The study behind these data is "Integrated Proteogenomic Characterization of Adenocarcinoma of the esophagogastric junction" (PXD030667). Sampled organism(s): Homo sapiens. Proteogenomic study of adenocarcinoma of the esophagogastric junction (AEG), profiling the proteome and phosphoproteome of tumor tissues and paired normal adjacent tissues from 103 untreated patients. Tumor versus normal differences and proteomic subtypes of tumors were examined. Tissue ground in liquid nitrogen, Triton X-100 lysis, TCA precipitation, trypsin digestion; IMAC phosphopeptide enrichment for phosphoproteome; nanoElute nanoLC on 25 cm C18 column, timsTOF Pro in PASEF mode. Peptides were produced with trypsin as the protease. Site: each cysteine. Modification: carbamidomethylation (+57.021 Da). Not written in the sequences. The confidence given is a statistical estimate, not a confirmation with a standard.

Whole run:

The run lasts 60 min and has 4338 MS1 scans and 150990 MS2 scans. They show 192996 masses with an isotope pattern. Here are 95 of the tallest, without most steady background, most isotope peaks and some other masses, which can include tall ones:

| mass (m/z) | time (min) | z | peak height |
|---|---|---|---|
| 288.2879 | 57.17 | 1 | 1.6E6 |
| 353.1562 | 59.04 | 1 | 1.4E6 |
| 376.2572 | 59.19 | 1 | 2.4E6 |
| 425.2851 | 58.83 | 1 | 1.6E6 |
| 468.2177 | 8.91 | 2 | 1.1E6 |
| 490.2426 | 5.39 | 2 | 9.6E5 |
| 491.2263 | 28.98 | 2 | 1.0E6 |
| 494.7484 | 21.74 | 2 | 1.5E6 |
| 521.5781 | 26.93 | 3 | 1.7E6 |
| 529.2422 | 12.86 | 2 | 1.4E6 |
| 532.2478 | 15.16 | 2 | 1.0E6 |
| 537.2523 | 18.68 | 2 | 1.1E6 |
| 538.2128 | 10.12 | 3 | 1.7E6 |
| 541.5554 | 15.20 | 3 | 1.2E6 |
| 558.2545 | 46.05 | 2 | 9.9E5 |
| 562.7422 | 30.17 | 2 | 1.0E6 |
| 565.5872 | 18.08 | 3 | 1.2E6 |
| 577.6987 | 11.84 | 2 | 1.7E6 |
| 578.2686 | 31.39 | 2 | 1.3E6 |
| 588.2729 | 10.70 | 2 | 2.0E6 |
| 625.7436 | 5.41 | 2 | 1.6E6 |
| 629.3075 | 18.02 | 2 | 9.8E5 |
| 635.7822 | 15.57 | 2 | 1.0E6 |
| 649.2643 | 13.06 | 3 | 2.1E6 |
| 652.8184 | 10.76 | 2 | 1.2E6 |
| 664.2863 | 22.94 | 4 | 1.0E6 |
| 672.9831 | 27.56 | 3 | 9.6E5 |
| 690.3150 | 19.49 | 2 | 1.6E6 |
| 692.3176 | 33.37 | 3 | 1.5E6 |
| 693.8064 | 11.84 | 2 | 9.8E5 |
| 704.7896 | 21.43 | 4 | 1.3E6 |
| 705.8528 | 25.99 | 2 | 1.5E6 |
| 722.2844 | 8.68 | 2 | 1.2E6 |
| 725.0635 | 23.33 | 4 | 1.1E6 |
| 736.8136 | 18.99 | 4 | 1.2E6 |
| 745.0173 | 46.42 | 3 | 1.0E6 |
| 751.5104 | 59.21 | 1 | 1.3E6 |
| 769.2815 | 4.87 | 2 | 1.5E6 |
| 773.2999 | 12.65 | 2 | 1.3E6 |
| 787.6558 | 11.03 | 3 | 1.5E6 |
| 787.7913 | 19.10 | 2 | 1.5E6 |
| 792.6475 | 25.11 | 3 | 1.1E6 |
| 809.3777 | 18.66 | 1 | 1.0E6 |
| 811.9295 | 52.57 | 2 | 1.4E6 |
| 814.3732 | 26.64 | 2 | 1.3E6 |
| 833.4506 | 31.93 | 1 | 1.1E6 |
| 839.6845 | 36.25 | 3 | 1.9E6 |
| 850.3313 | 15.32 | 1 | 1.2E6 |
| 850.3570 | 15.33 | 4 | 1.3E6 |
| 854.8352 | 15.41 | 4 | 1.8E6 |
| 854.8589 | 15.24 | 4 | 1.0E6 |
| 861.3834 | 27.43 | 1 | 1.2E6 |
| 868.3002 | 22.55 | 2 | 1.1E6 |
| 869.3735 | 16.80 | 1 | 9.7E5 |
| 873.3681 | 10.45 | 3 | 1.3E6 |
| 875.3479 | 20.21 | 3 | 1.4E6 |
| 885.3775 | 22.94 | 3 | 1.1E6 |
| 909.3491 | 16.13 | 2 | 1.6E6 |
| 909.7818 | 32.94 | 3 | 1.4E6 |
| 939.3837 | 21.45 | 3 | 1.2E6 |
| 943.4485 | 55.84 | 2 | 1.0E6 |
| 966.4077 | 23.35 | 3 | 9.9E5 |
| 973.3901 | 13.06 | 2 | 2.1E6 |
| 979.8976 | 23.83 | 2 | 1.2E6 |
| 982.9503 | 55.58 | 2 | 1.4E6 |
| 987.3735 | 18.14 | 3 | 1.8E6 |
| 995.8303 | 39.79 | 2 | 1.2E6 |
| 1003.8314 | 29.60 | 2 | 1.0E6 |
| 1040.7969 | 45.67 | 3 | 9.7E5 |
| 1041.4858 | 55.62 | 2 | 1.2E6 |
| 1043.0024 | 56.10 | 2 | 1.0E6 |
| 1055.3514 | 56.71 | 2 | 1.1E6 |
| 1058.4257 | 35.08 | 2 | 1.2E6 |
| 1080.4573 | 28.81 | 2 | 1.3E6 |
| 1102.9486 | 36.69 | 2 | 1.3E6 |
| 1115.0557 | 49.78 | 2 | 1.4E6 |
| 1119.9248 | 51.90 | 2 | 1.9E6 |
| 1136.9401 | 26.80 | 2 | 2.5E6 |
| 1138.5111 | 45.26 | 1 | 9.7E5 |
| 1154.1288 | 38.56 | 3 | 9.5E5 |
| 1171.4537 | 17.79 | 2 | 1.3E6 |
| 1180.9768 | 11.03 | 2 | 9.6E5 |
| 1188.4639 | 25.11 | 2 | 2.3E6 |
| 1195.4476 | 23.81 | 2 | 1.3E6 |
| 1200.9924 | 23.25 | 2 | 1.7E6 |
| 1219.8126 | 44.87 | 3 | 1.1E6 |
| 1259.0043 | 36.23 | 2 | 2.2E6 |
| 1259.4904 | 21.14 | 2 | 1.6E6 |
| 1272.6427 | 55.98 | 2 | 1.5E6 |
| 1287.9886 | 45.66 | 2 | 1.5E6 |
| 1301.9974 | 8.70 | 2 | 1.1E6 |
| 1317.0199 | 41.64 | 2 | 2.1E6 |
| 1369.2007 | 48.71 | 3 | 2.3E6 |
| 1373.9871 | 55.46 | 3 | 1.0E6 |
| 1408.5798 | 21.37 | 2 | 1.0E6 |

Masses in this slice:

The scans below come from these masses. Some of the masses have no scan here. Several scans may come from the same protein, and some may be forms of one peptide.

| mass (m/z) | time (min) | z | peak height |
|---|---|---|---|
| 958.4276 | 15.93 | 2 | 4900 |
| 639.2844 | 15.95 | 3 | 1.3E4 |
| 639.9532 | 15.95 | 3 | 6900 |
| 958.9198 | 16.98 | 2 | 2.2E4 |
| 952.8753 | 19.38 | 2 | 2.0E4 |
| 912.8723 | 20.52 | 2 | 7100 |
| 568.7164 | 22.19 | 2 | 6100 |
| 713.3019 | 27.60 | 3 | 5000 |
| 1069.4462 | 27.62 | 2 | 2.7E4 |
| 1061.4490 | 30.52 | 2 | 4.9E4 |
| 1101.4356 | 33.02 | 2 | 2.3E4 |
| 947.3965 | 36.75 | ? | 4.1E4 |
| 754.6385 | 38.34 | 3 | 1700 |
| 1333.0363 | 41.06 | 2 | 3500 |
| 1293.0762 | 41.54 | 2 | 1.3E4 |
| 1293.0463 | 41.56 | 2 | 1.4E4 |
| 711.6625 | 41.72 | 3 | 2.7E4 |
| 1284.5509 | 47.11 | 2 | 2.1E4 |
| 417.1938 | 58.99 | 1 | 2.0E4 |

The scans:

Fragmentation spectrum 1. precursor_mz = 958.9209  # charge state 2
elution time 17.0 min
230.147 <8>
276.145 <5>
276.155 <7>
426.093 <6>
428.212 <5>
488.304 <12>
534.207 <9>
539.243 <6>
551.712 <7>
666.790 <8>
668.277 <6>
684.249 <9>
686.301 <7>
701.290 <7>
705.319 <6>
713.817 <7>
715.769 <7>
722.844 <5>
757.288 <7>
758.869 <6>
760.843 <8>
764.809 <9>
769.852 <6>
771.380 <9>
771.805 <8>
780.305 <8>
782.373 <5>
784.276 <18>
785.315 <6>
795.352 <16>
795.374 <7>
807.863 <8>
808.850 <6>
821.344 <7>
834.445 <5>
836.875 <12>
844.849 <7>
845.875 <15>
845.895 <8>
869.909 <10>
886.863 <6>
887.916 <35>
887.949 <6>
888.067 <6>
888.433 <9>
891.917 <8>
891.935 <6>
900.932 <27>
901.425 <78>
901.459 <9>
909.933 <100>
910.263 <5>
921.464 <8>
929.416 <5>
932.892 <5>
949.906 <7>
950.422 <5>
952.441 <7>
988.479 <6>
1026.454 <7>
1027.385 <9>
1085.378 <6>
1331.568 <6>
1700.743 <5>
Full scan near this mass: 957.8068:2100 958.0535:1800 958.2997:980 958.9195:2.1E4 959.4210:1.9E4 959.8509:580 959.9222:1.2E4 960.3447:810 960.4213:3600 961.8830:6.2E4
Best candidate: KTS(ph)EEEKN(deam)GSEELVEK 0.70
Protein: Integrin-linked kinase-associated serine/threonine phosphatase 2C (ILKAP, Q9H0C8), if the peptide is right
Interpreted peaks: y2 at 276.155, y4 at 488.304, y13++ at 760.843, b2 at 230.147, b6 at 784.276, b8 at 1027.385, b13++ at 771.805, b14++ at 821.344, y14-H3PO4++ at 795.352, y15-H3PO4++ at 845.895, b4-H3PO4 at 428.212, b6-H3PO4 at 686.301, b8-H3PO4 at 929.416, b9-NH3++ at 534.207, b12-H3PO4 at 1331.568, b15-H3PO4++ at 836.875, prec-H3PO4++ at 909.933, prec-H2O++ at 949.906

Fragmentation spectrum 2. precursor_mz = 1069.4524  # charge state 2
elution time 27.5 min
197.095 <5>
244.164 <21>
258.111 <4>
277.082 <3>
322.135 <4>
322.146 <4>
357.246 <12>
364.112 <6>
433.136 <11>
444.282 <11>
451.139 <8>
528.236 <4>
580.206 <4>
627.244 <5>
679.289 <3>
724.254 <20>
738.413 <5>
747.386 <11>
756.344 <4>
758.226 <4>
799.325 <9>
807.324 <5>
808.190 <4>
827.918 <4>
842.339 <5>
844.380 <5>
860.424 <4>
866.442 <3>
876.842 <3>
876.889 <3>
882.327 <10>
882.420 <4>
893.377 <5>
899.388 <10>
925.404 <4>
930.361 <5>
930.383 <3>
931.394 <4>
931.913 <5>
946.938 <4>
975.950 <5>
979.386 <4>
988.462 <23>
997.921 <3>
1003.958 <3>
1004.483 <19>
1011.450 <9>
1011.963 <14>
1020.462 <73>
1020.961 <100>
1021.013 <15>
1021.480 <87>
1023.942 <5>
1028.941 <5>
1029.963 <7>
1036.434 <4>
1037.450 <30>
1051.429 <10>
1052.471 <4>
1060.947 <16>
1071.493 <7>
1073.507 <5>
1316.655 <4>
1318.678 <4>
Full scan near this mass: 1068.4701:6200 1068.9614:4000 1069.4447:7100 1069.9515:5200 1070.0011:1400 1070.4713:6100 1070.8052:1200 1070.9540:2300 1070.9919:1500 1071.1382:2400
Best candidate: M(ox)ESSFGS(ph)PSKQESSESLPK 0.95
Protein: Activating transcription factor 7-interacting protein 1 (ATF7IP, Q6VMQ6)
Interpreted peaks: y2 at 244.164, y3 at 357.246, y4 at 444.282, y7 at 747.386, y9 at 1004.483, y12 at 1316.655, y15++ at 844.380, y17++ at 931.394, b2 at 277.082, b3 at 364.112, b4 at 451.139, y17-H3PO4++ at 882.420, y18-H3PO4++ at 946.938, b4-H2O at 433.136, b5-H2O at 580.206, b7-H3PO4 at 724.254, b10-H3PO4 at 1036.434, b16-H3PO4++ at 842.339, b16-H2O++ at 882.327, prec-H3PO4++ at 1020.462, prec-CH4SO++ at 1037.450, prec-NH3++ at 1060.947, internal SSF at 322.135, prec-H3PO4++ isotope at 1020.961

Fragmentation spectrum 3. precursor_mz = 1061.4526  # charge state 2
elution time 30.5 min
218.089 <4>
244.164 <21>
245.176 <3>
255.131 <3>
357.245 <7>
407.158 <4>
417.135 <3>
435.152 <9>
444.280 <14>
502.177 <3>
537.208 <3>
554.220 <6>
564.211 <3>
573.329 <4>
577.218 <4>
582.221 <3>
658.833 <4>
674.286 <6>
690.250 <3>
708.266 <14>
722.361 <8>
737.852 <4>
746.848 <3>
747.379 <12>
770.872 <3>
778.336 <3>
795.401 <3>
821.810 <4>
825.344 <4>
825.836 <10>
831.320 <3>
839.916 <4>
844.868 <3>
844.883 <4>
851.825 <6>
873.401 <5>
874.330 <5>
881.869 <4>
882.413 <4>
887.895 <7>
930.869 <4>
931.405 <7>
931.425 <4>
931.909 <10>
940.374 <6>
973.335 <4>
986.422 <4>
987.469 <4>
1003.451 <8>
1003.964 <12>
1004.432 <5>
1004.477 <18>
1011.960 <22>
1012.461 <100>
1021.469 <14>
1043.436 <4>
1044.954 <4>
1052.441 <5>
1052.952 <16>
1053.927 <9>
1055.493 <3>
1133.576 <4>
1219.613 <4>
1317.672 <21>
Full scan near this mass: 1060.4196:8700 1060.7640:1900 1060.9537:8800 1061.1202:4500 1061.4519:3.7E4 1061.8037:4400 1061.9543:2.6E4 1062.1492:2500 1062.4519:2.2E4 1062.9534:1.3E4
Compared with scan 2, the neutral mass is about 16.00 Da lighter. Shared peaks include that scan's y2, y3, y4, y7, y9 and y17++.
Best candidate: MESSFGS(ph)PSKQESSESLPK 0.99
Protein: Activating transcription factor 7-interacting protein 1 (ATF7IP, Q6VMQ6)
Interpreted peaks: y2 at 244.164, y3 at 357.245, y4 at 444.280, y5 at 573.329, y7 at 747.379, y9 at 1004.477, y11 at 1219.613, y12++ at 658.833, y16++ at 887.895, y17++ at 931.405, b4 at 435.152, b5 at 582.221, y9-NH3 at 987.469, y15-H3PO4++ at 795.401, y17-H3PO4++ at 882.413, b4-H2O at 417.135, b5-H2O at 564.211, b7-H3PO4 at 708.266, b16-H2O++ at 874.330, b17-H2O++ at 930.869, a4 at 407.158, prec-H3PO4++ at 1012.461, prec-H2O++ at 1052.441, prec-NH3++ at 1052.952, y17++ isotope at 931.909

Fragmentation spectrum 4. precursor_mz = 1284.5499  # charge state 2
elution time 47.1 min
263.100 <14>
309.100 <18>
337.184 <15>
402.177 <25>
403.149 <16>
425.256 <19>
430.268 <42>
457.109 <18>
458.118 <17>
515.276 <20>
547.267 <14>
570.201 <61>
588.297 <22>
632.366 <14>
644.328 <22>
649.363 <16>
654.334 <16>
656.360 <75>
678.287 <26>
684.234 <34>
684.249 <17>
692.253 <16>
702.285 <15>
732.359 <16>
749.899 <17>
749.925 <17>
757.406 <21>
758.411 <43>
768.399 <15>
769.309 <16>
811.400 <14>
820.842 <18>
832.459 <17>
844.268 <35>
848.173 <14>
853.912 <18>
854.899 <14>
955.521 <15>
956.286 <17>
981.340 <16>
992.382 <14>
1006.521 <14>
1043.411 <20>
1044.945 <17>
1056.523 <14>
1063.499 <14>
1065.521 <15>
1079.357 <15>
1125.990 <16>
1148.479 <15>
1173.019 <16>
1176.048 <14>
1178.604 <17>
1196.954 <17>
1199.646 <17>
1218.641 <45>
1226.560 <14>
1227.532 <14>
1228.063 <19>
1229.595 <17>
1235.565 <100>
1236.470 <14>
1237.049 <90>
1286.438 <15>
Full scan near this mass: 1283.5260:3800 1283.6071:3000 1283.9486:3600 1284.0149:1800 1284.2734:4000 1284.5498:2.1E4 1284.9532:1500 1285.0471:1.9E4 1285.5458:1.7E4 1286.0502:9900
Best candidate: (pyro)-QDDDLNCEPLS(ph)PHNITPEPVSK 0.90
Protein: Activating transcription factor 7-interacting protein 1 (ATF7IP, Q6VMQ6)
Interpreted peaks: y4 at 430.268, y6 at 656.360, y7 at 757.406, y11 at 1218.641, b5 at 570.201, b6 at 684.249, b7 at 844.268, y12-H3PO4++ at 644.328, y15-H2O++ at 853.912, b8-NH3 at 956.286, prec-H3PO4++ at 1235.565

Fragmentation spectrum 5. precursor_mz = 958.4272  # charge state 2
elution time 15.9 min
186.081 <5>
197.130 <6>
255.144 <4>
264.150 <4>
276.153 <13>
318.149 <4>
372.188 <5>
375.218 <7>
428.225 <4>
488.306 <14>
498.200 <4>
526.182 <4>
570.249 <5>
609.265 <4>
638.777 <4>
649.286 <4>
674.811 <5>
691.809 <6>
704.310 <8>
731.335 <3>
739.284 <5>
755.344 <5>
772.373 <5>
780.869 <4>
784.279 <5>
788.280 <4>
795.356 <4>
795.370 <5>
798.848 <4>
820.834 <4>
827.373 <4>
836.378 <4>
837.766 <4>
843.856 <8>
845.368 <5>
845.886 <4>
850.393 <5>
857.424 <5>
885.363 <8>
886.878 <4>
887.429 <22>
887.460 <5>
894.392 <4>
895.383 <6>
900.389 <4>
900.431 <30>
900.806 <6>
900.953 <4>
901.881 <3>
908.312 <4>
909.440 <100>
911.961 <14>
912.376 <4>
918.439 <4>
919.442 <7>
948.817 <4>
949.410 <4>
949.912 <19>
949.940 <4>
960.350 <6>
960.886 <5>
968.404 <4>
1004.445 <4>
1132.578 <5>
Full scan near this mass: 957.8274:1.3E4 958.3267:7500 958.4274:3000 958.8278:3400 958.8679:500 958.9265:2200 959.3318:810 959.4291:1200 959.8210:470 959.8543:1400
Best candidate: KTS(ph)EEEKNGSEELVEK 0.65 / KT(ph)SEEEKNGSEELVEK 0.15 / KTSEEEKNGS(ph)EELVEK 0.15
Positional isomers that this scan does not fully resolve.
Protein: Integrin-linked kinase-associated serine/threonine phosphatase 2C (ILKAP, Q9H0C8)
Interpreted peaks (best match): y2 at 276.153, y3 at 375.218, y4 at 488.306, y10 at 1132.578, y14++ at 843.856, y15++ at 894.392, b4 at 526.182, b6 at 784.279, b7 at 912.376, b15++ at 885.363, b15-H3PO4++ at 836.378, prec-H3PO4++ at 909.440, prec-H2O++ at 949.410, prec-NH3++ at 949.912, internal EKN at 372.188

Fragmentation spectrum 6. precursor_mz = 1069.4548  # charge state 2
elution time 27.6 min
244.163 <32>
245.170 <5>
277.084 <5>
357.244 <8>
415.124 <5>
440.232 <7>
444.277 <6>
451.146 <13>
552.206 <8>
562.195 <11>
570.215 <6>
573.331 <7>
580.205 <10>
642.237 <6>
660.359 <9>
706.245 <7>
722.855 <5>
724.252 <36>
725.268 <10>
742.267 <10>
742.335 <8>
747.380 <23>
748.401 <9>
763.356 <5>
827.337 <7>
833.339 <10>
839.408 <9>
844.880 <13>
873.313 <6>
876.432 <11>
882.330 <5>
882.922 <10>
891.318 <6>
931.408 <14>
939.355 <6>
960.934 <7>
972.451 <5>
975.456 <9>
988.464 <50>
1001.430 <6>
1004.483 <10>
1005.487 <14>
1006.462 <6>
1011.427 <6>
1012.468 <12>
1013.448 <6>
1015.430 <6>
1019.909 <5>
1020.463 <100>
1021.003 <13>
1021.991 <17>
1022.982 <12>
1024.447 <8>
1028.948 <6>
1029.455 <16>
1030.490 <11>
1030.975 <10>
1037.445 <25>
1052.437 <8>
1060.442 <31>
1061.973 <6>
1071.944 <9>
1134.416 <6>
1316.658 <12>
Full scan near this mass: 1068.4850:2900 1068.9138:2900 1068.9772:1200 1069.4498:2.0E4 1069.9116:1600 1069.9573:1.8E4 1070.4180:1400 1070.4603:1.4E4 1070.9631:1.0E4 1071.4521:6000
The same precursor as scan 2 and at about the same time. Recurring here: that scan's b4, y2, y3, y4, y7, y9, y12 and y17++.
Best candidate: M(ox)ESSFGS(ph)PSKQESSESLPK 0.80 / M(ox)ESSFGSPS(ph)KQESSESLPK 0.20
Positional isomers that this scan does not fully resolve.
Protein: Activating transcription factor 7-interacting protein 1 (ATF7IP, Q6VMQ6)
Interpreted peaks (best match): y2 at 244.163, y3 at 357.244, y4 at 444.277, y5 at 573.331, y6 at 660.359, y7 at 747.380, y8 at 876.432, y9 at 1004.483, y12 at 1316.658, y13++ at 742.335, y17++ at 931.408, b2 at 277.084, b4 at 451.146, b10 at 1134.416, b16++ at 891.318, b5-H2O at 580.205, b7-H3PO4 at 724.252, b16-H2O++ at 882.330, b17-NH3++ at 939.355, prec-H3PO4++ at 1020.463, prec-CH4SO++ at 1037.445, prec-H2O++ at 1060.442

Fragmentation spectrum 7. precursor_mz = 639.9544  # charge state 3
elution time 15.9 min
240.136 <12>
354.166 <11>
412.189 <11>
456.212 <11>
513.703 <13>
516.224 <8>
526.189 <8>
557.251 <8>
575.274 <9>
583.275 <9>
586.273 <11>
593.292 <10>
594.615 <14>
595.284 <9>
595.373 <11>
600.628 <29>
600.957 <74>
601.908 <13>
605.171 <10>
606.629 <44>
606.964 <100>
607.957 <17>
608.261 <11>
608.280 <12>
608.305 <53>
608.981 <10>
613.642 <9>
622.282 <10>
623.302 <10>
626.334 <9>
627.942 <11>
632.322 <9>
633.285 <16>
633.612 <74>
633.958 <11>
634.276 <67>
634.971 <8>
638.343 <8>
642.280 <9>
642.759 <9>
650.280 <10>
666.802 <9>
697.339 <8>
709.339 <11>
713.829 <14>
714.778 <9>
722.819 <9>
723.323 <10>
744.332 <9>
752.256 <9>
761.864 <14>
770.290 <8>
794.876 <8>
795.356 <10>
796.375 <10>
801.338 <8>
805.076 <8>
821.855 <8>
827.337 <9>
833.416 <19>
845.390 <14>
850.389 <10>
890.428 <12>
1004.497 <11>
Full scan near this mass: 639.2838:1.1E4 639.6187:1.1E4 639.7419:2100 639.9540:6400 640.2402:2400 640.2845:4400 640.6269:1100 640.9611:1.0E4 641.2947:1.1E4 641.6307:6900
Best candidate: KTS(ph)EEEKNGSEELVEK at M+2 0.45 / KT(ph)SEEEKNGSEELVEK at M+2 0.20
Positional isomers that this scan does not fully resolve.
Protein: Integrin-linked kinase-associated serine/threonine phosphatase 2C (ILKAP, Q9H0C8), if the peptide is right
Interpreted peaks (best match): y7 at 833.416, y9 at 1004.497, b4 at 526.189, b8++ at 513.703, b12++ at 714.778, y14-H3PO4++ at 794.876, y15-H3PO4++ at 845.390, b5-H3PO4 at 557.251, prec-H3PO4+++ at 606.629, prec-H2O+++ at 633.285, prec-NH3+++ at 633.612, prec-H3PO4+++ isotope at 606.964

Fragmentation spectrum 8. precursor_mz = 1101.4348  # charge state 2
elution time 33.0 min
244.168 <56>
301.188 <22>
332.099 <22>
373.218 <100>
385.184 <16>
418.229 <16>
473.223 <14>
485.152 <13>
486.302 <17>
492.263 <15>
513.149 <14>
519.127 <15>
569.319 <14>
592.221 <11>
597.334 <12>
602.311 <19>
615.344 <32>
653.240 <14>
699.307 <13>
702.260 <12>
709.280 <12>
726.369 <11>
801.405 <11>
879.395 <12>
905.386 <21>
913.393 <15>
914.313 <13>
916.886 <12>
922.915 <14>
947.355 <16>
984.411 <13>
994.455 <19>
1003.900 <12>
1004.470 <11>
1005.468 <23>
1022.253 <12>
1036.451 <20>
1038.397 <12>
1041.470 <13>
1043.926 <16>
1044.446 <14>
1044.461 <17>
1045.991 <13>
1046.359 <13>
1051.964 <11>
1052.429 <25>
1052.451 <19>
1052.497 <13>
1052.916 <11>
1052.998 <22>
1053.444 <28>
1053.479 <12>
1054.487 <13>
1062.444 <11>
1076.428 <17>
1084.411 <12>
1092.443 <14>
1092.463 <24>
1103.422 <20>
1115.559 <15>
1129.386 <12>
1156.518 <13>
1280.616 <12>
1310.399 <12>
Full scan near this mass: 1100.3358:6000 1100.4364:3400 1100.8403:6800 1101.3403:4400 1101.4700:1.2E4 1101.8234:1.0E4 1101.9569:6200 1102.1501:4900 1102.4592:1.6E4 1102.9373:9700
Best candidate: none found

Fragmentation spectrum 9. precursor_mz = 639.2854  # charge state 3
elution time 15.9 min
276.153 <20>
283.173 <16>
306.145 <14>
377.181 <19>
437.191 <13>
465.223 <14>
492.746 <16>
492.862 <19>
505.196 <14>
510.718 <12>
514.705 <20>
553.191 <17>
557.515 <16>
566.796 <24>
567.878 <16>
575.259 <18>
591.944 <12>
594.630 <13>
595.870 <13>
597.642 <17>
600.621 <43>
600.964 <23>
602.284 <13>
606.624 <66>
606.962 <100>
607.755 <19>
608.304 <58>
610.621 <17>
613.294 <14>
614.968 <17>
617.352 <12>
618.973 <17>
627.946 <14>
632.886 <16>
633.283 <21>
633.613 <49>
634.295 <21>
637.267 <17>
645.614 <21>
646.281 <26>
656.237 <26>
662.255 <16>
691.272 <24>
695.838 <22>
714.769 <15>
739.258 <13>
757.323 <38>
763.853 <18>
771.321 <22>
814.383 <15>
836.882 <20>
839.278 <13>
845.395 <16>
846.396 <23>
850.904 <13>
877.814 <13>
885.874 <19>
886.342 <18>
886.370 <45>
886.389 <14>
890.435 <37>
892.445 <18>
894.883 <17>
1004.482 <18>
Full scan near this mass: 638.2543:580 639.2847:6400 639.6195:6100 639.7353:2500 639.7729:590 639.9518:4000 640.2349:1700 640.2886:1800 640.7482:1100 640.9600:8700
Best candidate: KT(ph)SEEEKNGSEELVEK 0.60 / KTS(ph)EEEKNGSEELVEK 0.40
Positional isomers that this scan does not fully resolve.
Protein: Integrin-linked kinase-associated serine/threonine phosphatase 2C (ILKAP, Q9H0C8)
Interpreted peaks (best match): y2 at 276.153, y5 at 617.352, y8 at 890.435, y9 at 1004.482, y10++ at 566.796, y12++ at 695.838, b12++ at 714.769, b13++ at 771.321, y15-H3PO4++ at 845.395, y15-NH3++ at 885.874, b7-H3PO4 at 814.383, b8-NH3++ at 505.196, prec-H3PO4+++ at 606.624, prec-H2O+++ at 633.283, prec-NH3+++ at 633.613, prec-H3PO4+++ isotope at 606.962

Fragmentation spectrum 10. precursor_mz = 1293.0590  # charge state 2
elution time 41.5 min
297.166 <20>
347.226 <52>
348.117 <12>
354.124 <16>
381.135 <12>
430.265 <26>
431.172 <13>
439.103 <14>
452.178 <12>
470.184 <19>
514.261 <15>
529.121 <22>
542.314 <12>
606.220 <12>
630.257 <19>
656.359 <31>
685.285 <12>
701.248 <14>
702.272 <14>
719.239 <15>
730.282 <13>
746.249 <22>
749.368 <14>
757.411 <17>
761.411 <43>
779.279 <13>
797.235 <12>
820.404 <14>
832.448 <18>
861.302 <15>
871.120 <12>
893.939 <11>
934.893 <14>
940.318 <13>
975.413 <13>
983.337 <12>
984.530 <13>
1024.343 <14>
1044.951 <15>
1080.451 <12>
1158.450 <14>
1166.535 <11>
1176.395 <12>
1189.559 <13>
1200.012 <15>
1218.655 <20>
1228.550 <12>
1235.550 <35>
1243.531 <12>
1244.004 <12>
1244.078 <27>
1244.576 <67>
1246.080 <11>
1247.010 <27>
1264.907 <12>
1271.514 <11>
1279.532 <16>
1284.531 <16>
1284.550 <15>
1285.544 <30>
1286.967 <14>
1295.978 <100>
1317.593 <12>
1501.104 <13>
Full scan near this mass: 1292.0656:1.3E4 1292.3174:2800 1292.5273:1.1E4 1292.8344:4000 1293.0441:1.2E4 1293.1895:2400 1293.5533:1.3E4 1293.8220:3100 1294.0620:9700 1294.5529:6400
Compared with scan 4, the neutral mass is about 17.02 Da heavier. The peaks in common include scan 4's y4, y6, y7 and y11. Moved by the same mass: that scan's b7 to 861.302.
Best candidate: QDDDLNCEPLS(ph)PHNITPEPVSK 0.90
Protein: Activating transcription factor 7-interacting protein 1 (ATF7IP, Q6VMQ6)
Interpreted peaks: y4 at 430.265, y6 at 656.359, y7 at 757.411, y9 at 984.530, y11 at 1218.655, b7 at 861.302, y16-H3PO4++ at 893.939, prec-H3PO4++ at 1244.078, prec-NH3++ at 1284.550, prec-H3PO4++ isotope at 1244.576

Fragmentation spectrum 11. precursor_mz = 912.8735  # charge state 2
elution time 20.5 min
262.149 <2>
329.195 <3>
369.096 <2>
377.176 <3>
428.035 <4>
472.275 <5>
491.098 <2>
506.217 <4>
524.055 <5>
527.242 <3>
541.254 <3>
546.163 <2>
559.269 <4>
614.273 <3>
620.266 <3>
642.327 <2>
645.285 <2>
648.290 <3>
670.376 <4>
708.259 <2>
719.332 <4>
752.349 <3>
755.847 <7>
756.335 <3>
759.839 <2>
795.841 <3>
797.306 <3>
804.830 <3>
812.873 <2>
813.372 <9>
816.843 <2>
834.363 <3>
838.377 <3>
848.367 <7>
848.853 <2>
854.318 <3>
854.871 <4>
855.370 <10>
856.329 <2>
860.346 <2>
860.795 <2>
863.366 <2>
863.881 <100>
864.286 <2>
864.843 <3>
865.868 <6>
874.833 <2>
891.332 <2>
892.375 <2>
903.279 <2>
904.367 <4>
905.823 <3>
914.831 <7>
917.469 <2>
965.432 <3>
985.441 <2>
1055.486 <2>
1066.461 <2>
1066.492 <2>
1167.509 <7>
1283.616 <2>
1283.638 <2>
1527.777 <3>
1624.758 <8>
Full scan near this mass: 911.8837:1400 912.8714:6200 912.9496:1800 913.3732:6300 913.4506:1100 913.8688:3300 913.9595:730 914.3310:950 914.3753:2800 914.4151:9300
Best candidate: SELSQS(ph)QHEVNEDSR 0.75 / SELS(ph)QSQHEVNEDSR 0.25
Positional isomers that this scan does not fully resolve.
Protein: Colorectal mutant cancer protein (MCC, P23508)
Interpreted peaks (best match): y2 at 262.149, y3 at 377.176, y4 at 506.217, y5 at 620.266, y6 at 719.332, y7 at 848.367, y8 at 985.441, y13++ at 804.830, y13-H3PO4++ at 755.847, y13-H2O++ at 795.841, y14-H2O++ at 860.346, b5-H2O at 527.242, b6-H3PO4 at 614.273, prec-H3PO4++ at 863.881, prec-NH3++ at 904.367

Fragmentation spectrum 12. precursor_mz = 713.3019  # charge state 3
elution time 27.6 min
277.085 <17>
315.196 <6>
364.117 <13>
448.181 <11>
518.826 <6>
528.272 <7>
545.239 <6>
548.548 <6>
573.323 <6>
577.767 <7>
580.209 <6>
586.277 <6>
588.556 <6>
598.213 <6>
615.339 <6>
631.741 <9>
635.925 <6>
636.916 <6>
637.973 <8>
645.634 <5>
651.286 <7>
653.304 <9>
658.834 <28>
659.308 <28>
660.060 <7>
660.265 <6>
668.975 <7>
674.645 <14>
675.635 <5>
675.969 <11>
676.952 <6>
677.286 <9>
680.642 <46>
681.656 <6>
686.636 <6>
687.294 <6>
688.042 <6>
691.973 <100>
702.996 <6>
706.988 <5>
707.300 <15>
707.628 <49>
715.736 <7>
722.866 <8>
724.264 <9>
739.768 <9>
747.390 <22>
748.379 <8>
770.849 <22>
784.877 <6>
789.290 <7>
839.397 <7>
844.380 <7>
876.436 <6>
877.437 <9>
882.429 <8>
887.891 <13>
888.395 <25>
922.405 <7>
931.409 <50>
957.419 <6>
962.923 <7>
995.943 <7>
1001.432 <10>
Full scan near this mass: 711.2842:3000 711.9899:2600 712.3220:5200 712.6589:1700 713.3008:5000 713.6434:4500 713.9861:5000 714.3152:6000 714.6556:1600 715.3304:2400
Same neutral mass as scan 2, in a different charge state and at about the same time. Recurring here: that scan's b2, b3, y7, y15++ and y17++.
Best candidate: M(ox)ESSFGS(ph)PSKQESSESLPK 0.95
Protein: Activating transcription factor 7-interacting protein 1 (ATF7IP, Q6VMQ6)
Interpreted peaks: y5 at 573.323, y7 at 747.390, y8 at 876.436, y12++ at 658.834, y14++ at 770.849, y15++ at 844.380, y16++ at 887.891, y17++ at 931.409, y18++ at 995.943, b2 at 277.085, b3 at 364.117, b5 at 598.213, b11++ at 631.741, b13++ at 739.768, y17-H3PO4++ at 882.429, y17-H2O++ at 922.405, b5-H2O at 580.209, b7-H3PO4 at 724.264, prec-H3PO4+++ at 680.642, prec-CH4SO+++ at 691.973, prec-H2O+++ at 707.300, prec-NH3+++ at 707.628, y16++ isotope at 888.395

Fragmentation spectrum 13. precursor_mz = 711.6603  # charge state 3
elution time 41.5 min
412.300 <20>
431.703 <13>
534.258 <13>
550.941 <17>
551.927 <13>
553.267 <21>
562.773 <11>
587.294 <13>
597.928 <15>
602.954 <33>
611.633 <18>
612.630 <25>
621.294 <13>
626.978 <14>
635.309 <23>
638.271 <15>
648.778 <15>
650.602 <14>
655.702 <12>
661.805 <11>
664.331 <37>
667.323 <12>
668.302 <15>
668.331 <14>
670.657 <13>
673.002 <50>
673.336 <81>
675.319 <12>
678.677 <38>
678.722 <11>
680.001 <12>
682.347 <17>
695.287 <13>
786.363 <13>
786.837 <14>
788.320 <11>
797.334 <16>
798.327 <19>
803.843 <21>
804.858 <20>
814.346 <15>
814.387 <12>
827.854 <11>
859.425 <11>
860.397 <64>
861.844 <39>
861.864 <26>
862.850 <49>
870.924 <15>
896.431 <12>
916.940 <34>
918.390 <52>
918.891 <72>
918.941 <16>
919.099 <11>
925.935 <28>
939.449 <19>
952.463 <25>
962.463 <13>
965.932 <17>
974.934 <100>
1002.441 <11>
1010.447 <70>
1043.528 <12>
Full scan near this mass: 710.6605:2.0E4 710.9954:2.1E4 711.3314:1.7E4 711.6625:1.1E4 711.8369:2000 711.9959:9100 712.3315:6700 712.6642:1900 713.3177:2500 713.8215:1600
Best candidate: IALLEEENSRPHTNETS(ph)L 0.40 / IALLEEENSRPHTNET(ph)SL 0.25 / IALLEEENS(ph)RPHTNETSL 0.10 / IALLEEENSRPHT(ph)NETSL 0.10
Positional isomers that this scan does not fully resolve.
Protein: Colorectal mutant cancer protein (MCC, P23508)
Interpreted peaks (best match): y13++ at 797.334, y14++ at 861.844, y15++ at 918.390, y16++ at 974.934, y17++ at 1010.447, y13-H2O++ at 788.320, y16-H3PO4++ at 925.935, y16-H2O++ at 965.932, b17-H3PO4++ at 952.463, y15++ isotope at 918.891

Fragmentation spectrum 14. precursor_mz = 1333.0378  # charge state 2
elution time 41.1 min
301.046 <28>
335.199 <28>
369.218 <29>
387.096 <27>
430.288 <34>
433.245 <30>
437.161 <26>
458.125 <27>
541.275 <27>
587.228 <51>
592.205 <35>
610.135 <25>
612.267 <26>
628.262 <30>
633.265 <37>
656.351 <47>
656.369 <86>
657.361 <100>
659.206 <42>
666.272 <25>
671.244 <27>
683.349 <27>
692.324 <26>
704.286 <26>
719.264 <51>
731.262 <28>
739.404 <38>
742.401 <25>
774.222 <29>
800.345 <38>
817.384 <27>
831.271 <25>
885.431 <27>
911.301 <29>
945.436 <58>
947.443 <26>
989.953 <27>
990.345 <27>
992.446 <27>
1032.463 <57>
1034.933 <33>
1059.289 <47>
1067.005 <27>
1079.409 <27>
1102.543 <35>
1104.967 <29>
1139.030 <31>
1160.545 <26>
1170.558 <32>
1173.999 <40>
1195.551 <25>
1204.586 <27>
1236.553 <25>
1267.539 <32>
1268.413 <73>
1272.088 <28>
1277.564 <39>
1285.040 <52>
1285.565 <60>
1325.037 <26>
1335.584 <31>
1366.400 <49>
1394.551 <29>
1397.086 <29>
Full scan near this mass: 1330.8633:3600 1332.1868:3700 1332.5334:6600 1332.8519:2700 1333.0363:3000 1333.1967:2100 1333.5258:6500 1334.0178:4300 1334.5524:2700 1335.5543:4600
Best candidate: QDDDLNCEPLS(ph)PHNIT(ph)PEPVSK 0.60
Protein: Activating transcription factor 7-interacting protein 1 (ATF7IP, Q6VMQ6), if the peptide is right
Interpreted peaks: y6 at 656.369, b5 at 587.228, b8 at 990.345, y7-H3PO4 at 739.404

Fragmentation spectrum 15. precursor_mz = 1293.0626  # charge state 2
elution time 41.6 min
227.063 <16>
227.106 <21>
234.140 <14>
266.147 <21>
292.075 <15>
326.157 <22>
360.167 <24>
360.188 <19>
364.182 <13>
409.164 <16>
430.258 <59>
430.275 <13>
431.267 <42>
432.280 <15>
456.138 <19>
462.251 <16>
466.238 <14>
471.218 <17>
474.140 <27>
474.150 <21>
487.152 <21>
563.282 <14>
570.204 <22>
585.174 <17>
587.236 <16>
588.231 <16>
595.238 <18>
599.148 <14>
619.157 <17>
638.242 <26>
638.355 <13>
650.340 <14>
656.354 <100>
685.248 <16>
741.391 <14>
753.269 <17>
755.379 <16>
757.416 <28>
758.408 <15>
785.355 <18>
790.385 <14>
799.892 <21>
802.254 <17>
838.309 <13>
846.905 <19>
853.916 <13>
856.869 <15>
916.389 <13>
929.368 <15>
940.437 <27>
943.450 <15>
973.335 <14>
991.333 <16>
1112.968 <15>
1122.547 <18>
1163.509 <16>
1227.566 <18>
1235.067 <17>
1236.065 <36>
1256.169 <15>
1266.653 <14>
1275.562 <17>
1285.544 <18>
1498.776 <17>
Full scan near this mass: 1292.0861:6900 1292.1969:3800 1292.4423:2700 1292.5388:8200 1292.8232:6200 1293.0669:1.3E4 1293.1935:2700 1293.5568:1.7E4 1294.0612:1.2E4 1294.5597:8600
Best candidate: QDDDLNCEPLS(ph)PHNITPEPVSK 0.80 / QDDDLNCEPLSPHNIT(ph)PEPVSK 0.05
Positional isomers that this scan does not fully resolve.
Protein: Activating transcription factor 7-interacting protein 1 (ATF7IP, Q6VMQ6)
Interpreted peaks (best match): y7 at 757.416, b4 at 474.150, b5 at 587.236, y6-H2O at 638.355, y15-H2O++ at 853.916, y20-H3PO4++ at 1122.547, b4-H2O at 456.138, b5-NH3 at 570.204, b8-NH3 at 973.335, internal PHNI at 462.251

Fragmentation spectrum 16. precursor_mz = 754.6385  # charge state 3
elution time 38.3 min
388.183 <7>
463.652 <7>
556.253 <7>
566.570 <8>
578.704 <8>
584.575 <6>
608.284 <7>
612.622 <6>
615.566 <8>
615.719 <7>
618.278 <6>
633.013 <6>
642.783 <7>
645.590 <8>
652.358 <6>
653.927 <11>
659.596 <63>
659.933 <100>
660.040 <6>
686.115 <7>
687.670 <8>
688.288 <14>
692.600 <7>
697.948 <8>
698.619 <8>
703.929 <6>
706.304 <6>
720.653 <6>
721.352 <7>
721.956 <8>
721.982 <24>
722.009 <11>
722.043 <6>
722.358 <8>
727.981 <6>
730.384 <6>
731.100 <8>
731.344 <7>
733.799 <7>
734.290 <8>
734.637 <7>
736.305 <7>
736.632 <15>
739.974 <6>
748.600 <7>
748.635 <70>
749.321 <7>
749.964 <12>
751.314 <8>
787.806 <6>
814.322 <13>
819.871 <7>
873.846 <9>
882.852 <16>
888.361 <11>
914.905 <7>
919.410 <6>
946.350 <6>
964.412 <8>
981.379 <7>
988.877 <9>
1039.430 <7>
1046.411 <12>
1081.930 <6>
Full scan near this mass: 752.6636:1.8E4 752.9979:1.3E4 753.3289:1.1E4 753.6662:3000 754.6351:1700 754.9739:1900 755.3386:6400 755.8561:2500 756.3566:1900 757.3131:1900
Best candidate: none found

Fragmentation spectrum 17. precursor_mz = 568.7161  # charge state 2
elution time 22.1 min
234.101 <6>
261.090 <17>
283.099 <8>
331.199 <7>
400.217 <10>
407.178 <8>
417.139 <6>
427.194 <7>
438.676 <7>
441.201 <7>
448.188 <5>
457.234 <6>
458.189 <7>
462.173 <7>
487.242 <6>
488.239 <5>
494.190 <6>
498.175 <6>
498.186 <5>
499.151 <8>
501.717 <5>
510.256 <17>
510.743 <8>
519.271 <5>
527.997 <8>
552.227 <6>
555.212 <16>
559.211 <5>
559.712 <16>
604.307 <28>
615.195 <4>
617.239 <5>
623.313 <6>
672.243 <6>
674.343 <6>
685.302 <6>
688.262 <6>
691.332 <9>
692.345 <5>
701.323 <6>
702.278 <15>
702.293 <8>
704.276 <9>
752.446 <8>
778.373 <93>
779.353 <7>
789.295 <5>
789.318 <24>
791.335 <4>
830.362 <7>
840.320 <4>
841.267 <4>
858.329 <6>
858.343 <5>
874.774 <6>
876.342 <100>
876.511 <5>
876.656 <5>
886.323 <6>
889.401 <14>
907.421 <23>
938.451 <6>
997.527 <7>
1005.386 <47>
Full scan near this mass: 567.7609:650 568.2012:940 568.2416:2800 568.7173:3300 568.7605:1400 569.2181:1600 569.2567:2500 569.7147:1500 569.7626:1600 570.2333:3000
Best candidate: MESSFGS(ph)PSK 0.90 / MESSFGSPS(ph)K 0.10
Positional isomers that this scan does not fully resolve.
Protein: Activating transcription factor 7-interacting protein 1 (ATF7IP, Q6VMQ6)
Interpreted peaks (best match): y3 at 331.199, y5 at 555.212, y6 at 702.293, y7 at 789.318, y8 at 876.342, y8++ at 438.676, y9 at 1005.386, b2 at 261.090, y4-H3PO4 at 400.217, y5-H3PO4 at 457.234, y6-H3PO4 at 604.307, y7-H3PO4 at 691.332, y8-H3PO4 at 778.373, y8-H2O at 858.343, y9-H3PO4 at 907.421, y9-H2O++ at 494.190, b4-H2O at 417.139, prec-H2O++ at 559.712

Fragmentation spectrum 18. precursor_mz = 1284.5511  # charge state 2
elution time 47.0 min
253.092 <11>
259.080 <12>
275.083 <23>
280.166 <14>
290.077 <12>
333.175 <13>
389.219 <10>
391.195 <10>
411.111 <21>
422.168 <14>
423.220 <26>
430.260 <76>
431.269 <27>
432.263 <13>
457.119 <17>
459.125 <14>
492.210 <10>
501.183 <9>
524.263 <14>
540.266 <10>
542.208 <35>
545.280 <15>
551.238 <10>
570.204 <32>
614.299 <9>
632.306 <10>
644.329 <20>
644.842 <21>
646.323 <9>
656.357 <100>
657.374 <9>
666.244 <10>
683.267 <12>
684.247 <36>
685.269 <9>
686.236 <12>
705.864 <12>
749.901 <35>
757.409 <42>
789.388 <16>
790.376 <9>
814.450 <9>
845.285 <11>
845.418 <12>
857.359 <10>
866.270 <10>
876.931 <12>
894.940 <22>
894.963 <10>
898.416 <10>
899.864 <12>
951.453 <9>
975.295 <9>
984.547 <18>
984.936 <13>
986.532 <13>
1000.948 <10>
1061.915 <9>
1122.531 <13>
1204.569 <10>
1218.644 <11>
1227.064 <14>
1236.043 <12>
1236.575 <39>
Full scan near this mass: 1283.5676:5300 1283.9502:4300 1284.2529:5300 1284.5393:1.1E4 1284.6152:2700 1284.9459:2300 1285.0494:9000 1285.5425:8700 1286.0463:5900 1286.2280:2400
Same precursor as scan 4 and at about the same time. Recurring here: that scan's b5, b6, y4, y6, y7 and y11.
Best candidate: (pyro)-QDDDLNCEPLS(ph)PHNITPEPVSK 0.90
Protein: Activating transcription factor 7-interacting protein 1 (ATF7IP, Q6VMQ6)
Interpreted peaks: y4 at 430.260, y6 at 656.357, y7 at 757.409, y11 at 1218.644, b4 at 457.119, b5 at 570.204, b6 at 684.247, y14-H2O++ at 789.388, y20-H3PO4++ at 1122.531, b15-H3PO4++ at 857.359, a5 at 542.208, internal PEPV at 423.220

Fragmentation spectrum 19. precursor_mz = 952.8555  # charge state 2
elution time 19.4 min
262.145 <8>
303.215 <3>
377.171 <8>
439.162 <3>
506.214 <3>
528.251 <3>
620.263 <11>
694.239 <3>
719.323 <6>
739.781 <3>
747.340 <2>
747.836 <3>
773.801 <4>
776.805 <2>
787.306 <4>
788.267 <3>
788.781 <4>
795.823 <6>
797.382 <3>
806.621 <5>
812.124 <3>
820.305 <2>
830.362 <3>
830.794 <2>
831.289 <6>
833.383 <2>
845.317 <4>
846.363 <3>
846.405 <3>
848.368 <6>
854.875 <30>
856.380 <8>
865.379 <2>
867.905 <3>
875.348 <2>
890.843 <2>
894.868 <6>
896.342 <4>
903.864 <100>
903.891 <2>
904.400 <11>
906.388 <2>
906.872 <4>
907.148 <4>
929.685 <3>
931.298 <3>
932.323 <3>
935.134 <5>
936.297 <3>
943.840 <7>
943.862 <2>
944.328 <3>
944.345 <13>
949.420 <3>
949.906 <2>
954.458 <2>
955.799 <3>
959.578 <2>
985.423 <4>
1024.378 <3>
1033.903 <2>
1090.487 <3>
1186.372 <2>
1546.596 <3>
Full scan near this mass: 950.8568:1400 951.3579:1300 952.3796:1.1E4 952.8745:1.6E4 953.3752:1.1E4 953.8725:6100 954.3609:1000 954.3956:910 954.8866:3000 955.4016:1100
Best candidate: SELS(ph)QS(ph)QHEVNEDSR 0.98
Protein: Colorectal mutant cancer protein (MCC, P23508)
Interpreted peaks: y2 at 262.145, y3 at 377.171, y4 at 506.214, y5 at 620.263, y6 at 719.323, y7 at 848.368, y8 at 985.423, y12++ at 788.267, b9 at 1186.372, y7-H2O at 830.362, y13-H3PO4++ at 795.823, b6-H3PO4 at 694.239, prec-H3PO4++ at 903.864, prec-H2O++ at 943.840, prec-NH3++ at 944.345

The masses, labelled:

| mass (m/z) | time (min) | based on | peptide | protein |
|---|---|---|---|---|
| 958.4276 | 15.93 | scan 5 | KTS(ph)EEEKNGSEELVEK (site uncertain) | ILKAP |
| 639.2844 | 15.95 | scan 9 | KT(ph)SEEEKNGSEELVEK (site uncertain) | ILKAP |
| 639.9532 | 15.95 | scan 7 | KTS(ph)EEEKNGSEELVEK at M+2 (only a guess) | ILKAP, if the peptide is right |
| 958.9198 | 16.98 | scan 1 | KTS(ph)EEEKN(deam)GSEELVEK (uncertain) | ILKAP, if the peptide is right |
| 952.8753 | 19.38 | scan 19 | SELS(ph)QS(ph)QHEVNEDSR | MCC |
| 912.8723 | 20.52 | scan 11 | SELSQS(ph)QHEVNEDSR (site uncertain) | MCC |
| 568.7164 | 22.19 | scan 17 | MESSFGS(ph)PSK (site uncertain) | ATF7IP |
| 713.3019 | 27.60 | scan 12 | M(ox)ESSFGS(ph)PSKQESSESLPK | ATF7IP |
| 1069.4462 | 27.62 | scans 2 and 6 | M(ox)ESSFGS(ph)PSKQESSESLPK | ATF7IP |
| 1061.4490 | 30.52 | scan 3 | MESSFGS(ph)PSKQESSESLPK | ATF7IP |
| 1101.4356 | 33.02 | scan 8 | unassigned | - |
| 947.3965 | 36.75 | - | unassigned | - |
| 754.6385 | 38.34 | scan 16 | unassigned | - |
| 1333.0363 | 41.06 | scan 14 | QDDDLNCEPLS(ph)PHNIT(ph)PEPVSK (uncertain) | ATF7IP, if the peptide is right |
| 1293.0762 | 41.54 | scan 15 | QDDDLNCEPLS(ph)PHNITPEPVSK (site uncertain) | ATF7IP |
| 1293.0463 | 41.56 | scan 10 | QDDDLNCEPLS(ph)PHNITPEPVSK | ATF7IP |
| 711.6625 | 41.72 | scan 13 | IALLEEENSRPHTNETS(ph)L (site uncertain) | MCC |
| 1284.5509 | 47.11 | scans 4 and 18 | (pyro)-QDDDLNCEPLS(ph)PHNITPEPVSK | ATF7IP |
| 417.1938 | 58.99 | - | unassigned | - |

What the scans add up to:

- Scans 2, 3, 4, 6, 10, 12, 15, 17 and 18: 3 peptides of Activating transcription factor 7-interacting protein 1 (ATF7IP, Q6VMQ6). These scans cover residues 103-124 and 471-489 of its 1270 residues. Scan 14 may belong here too.
- Scans 11, 13 and 19: 2 peptides of Colorectal mutant cancer protein (MCC, P23508). These scans cover residues 115-129 and 812-829 of its 829 residues.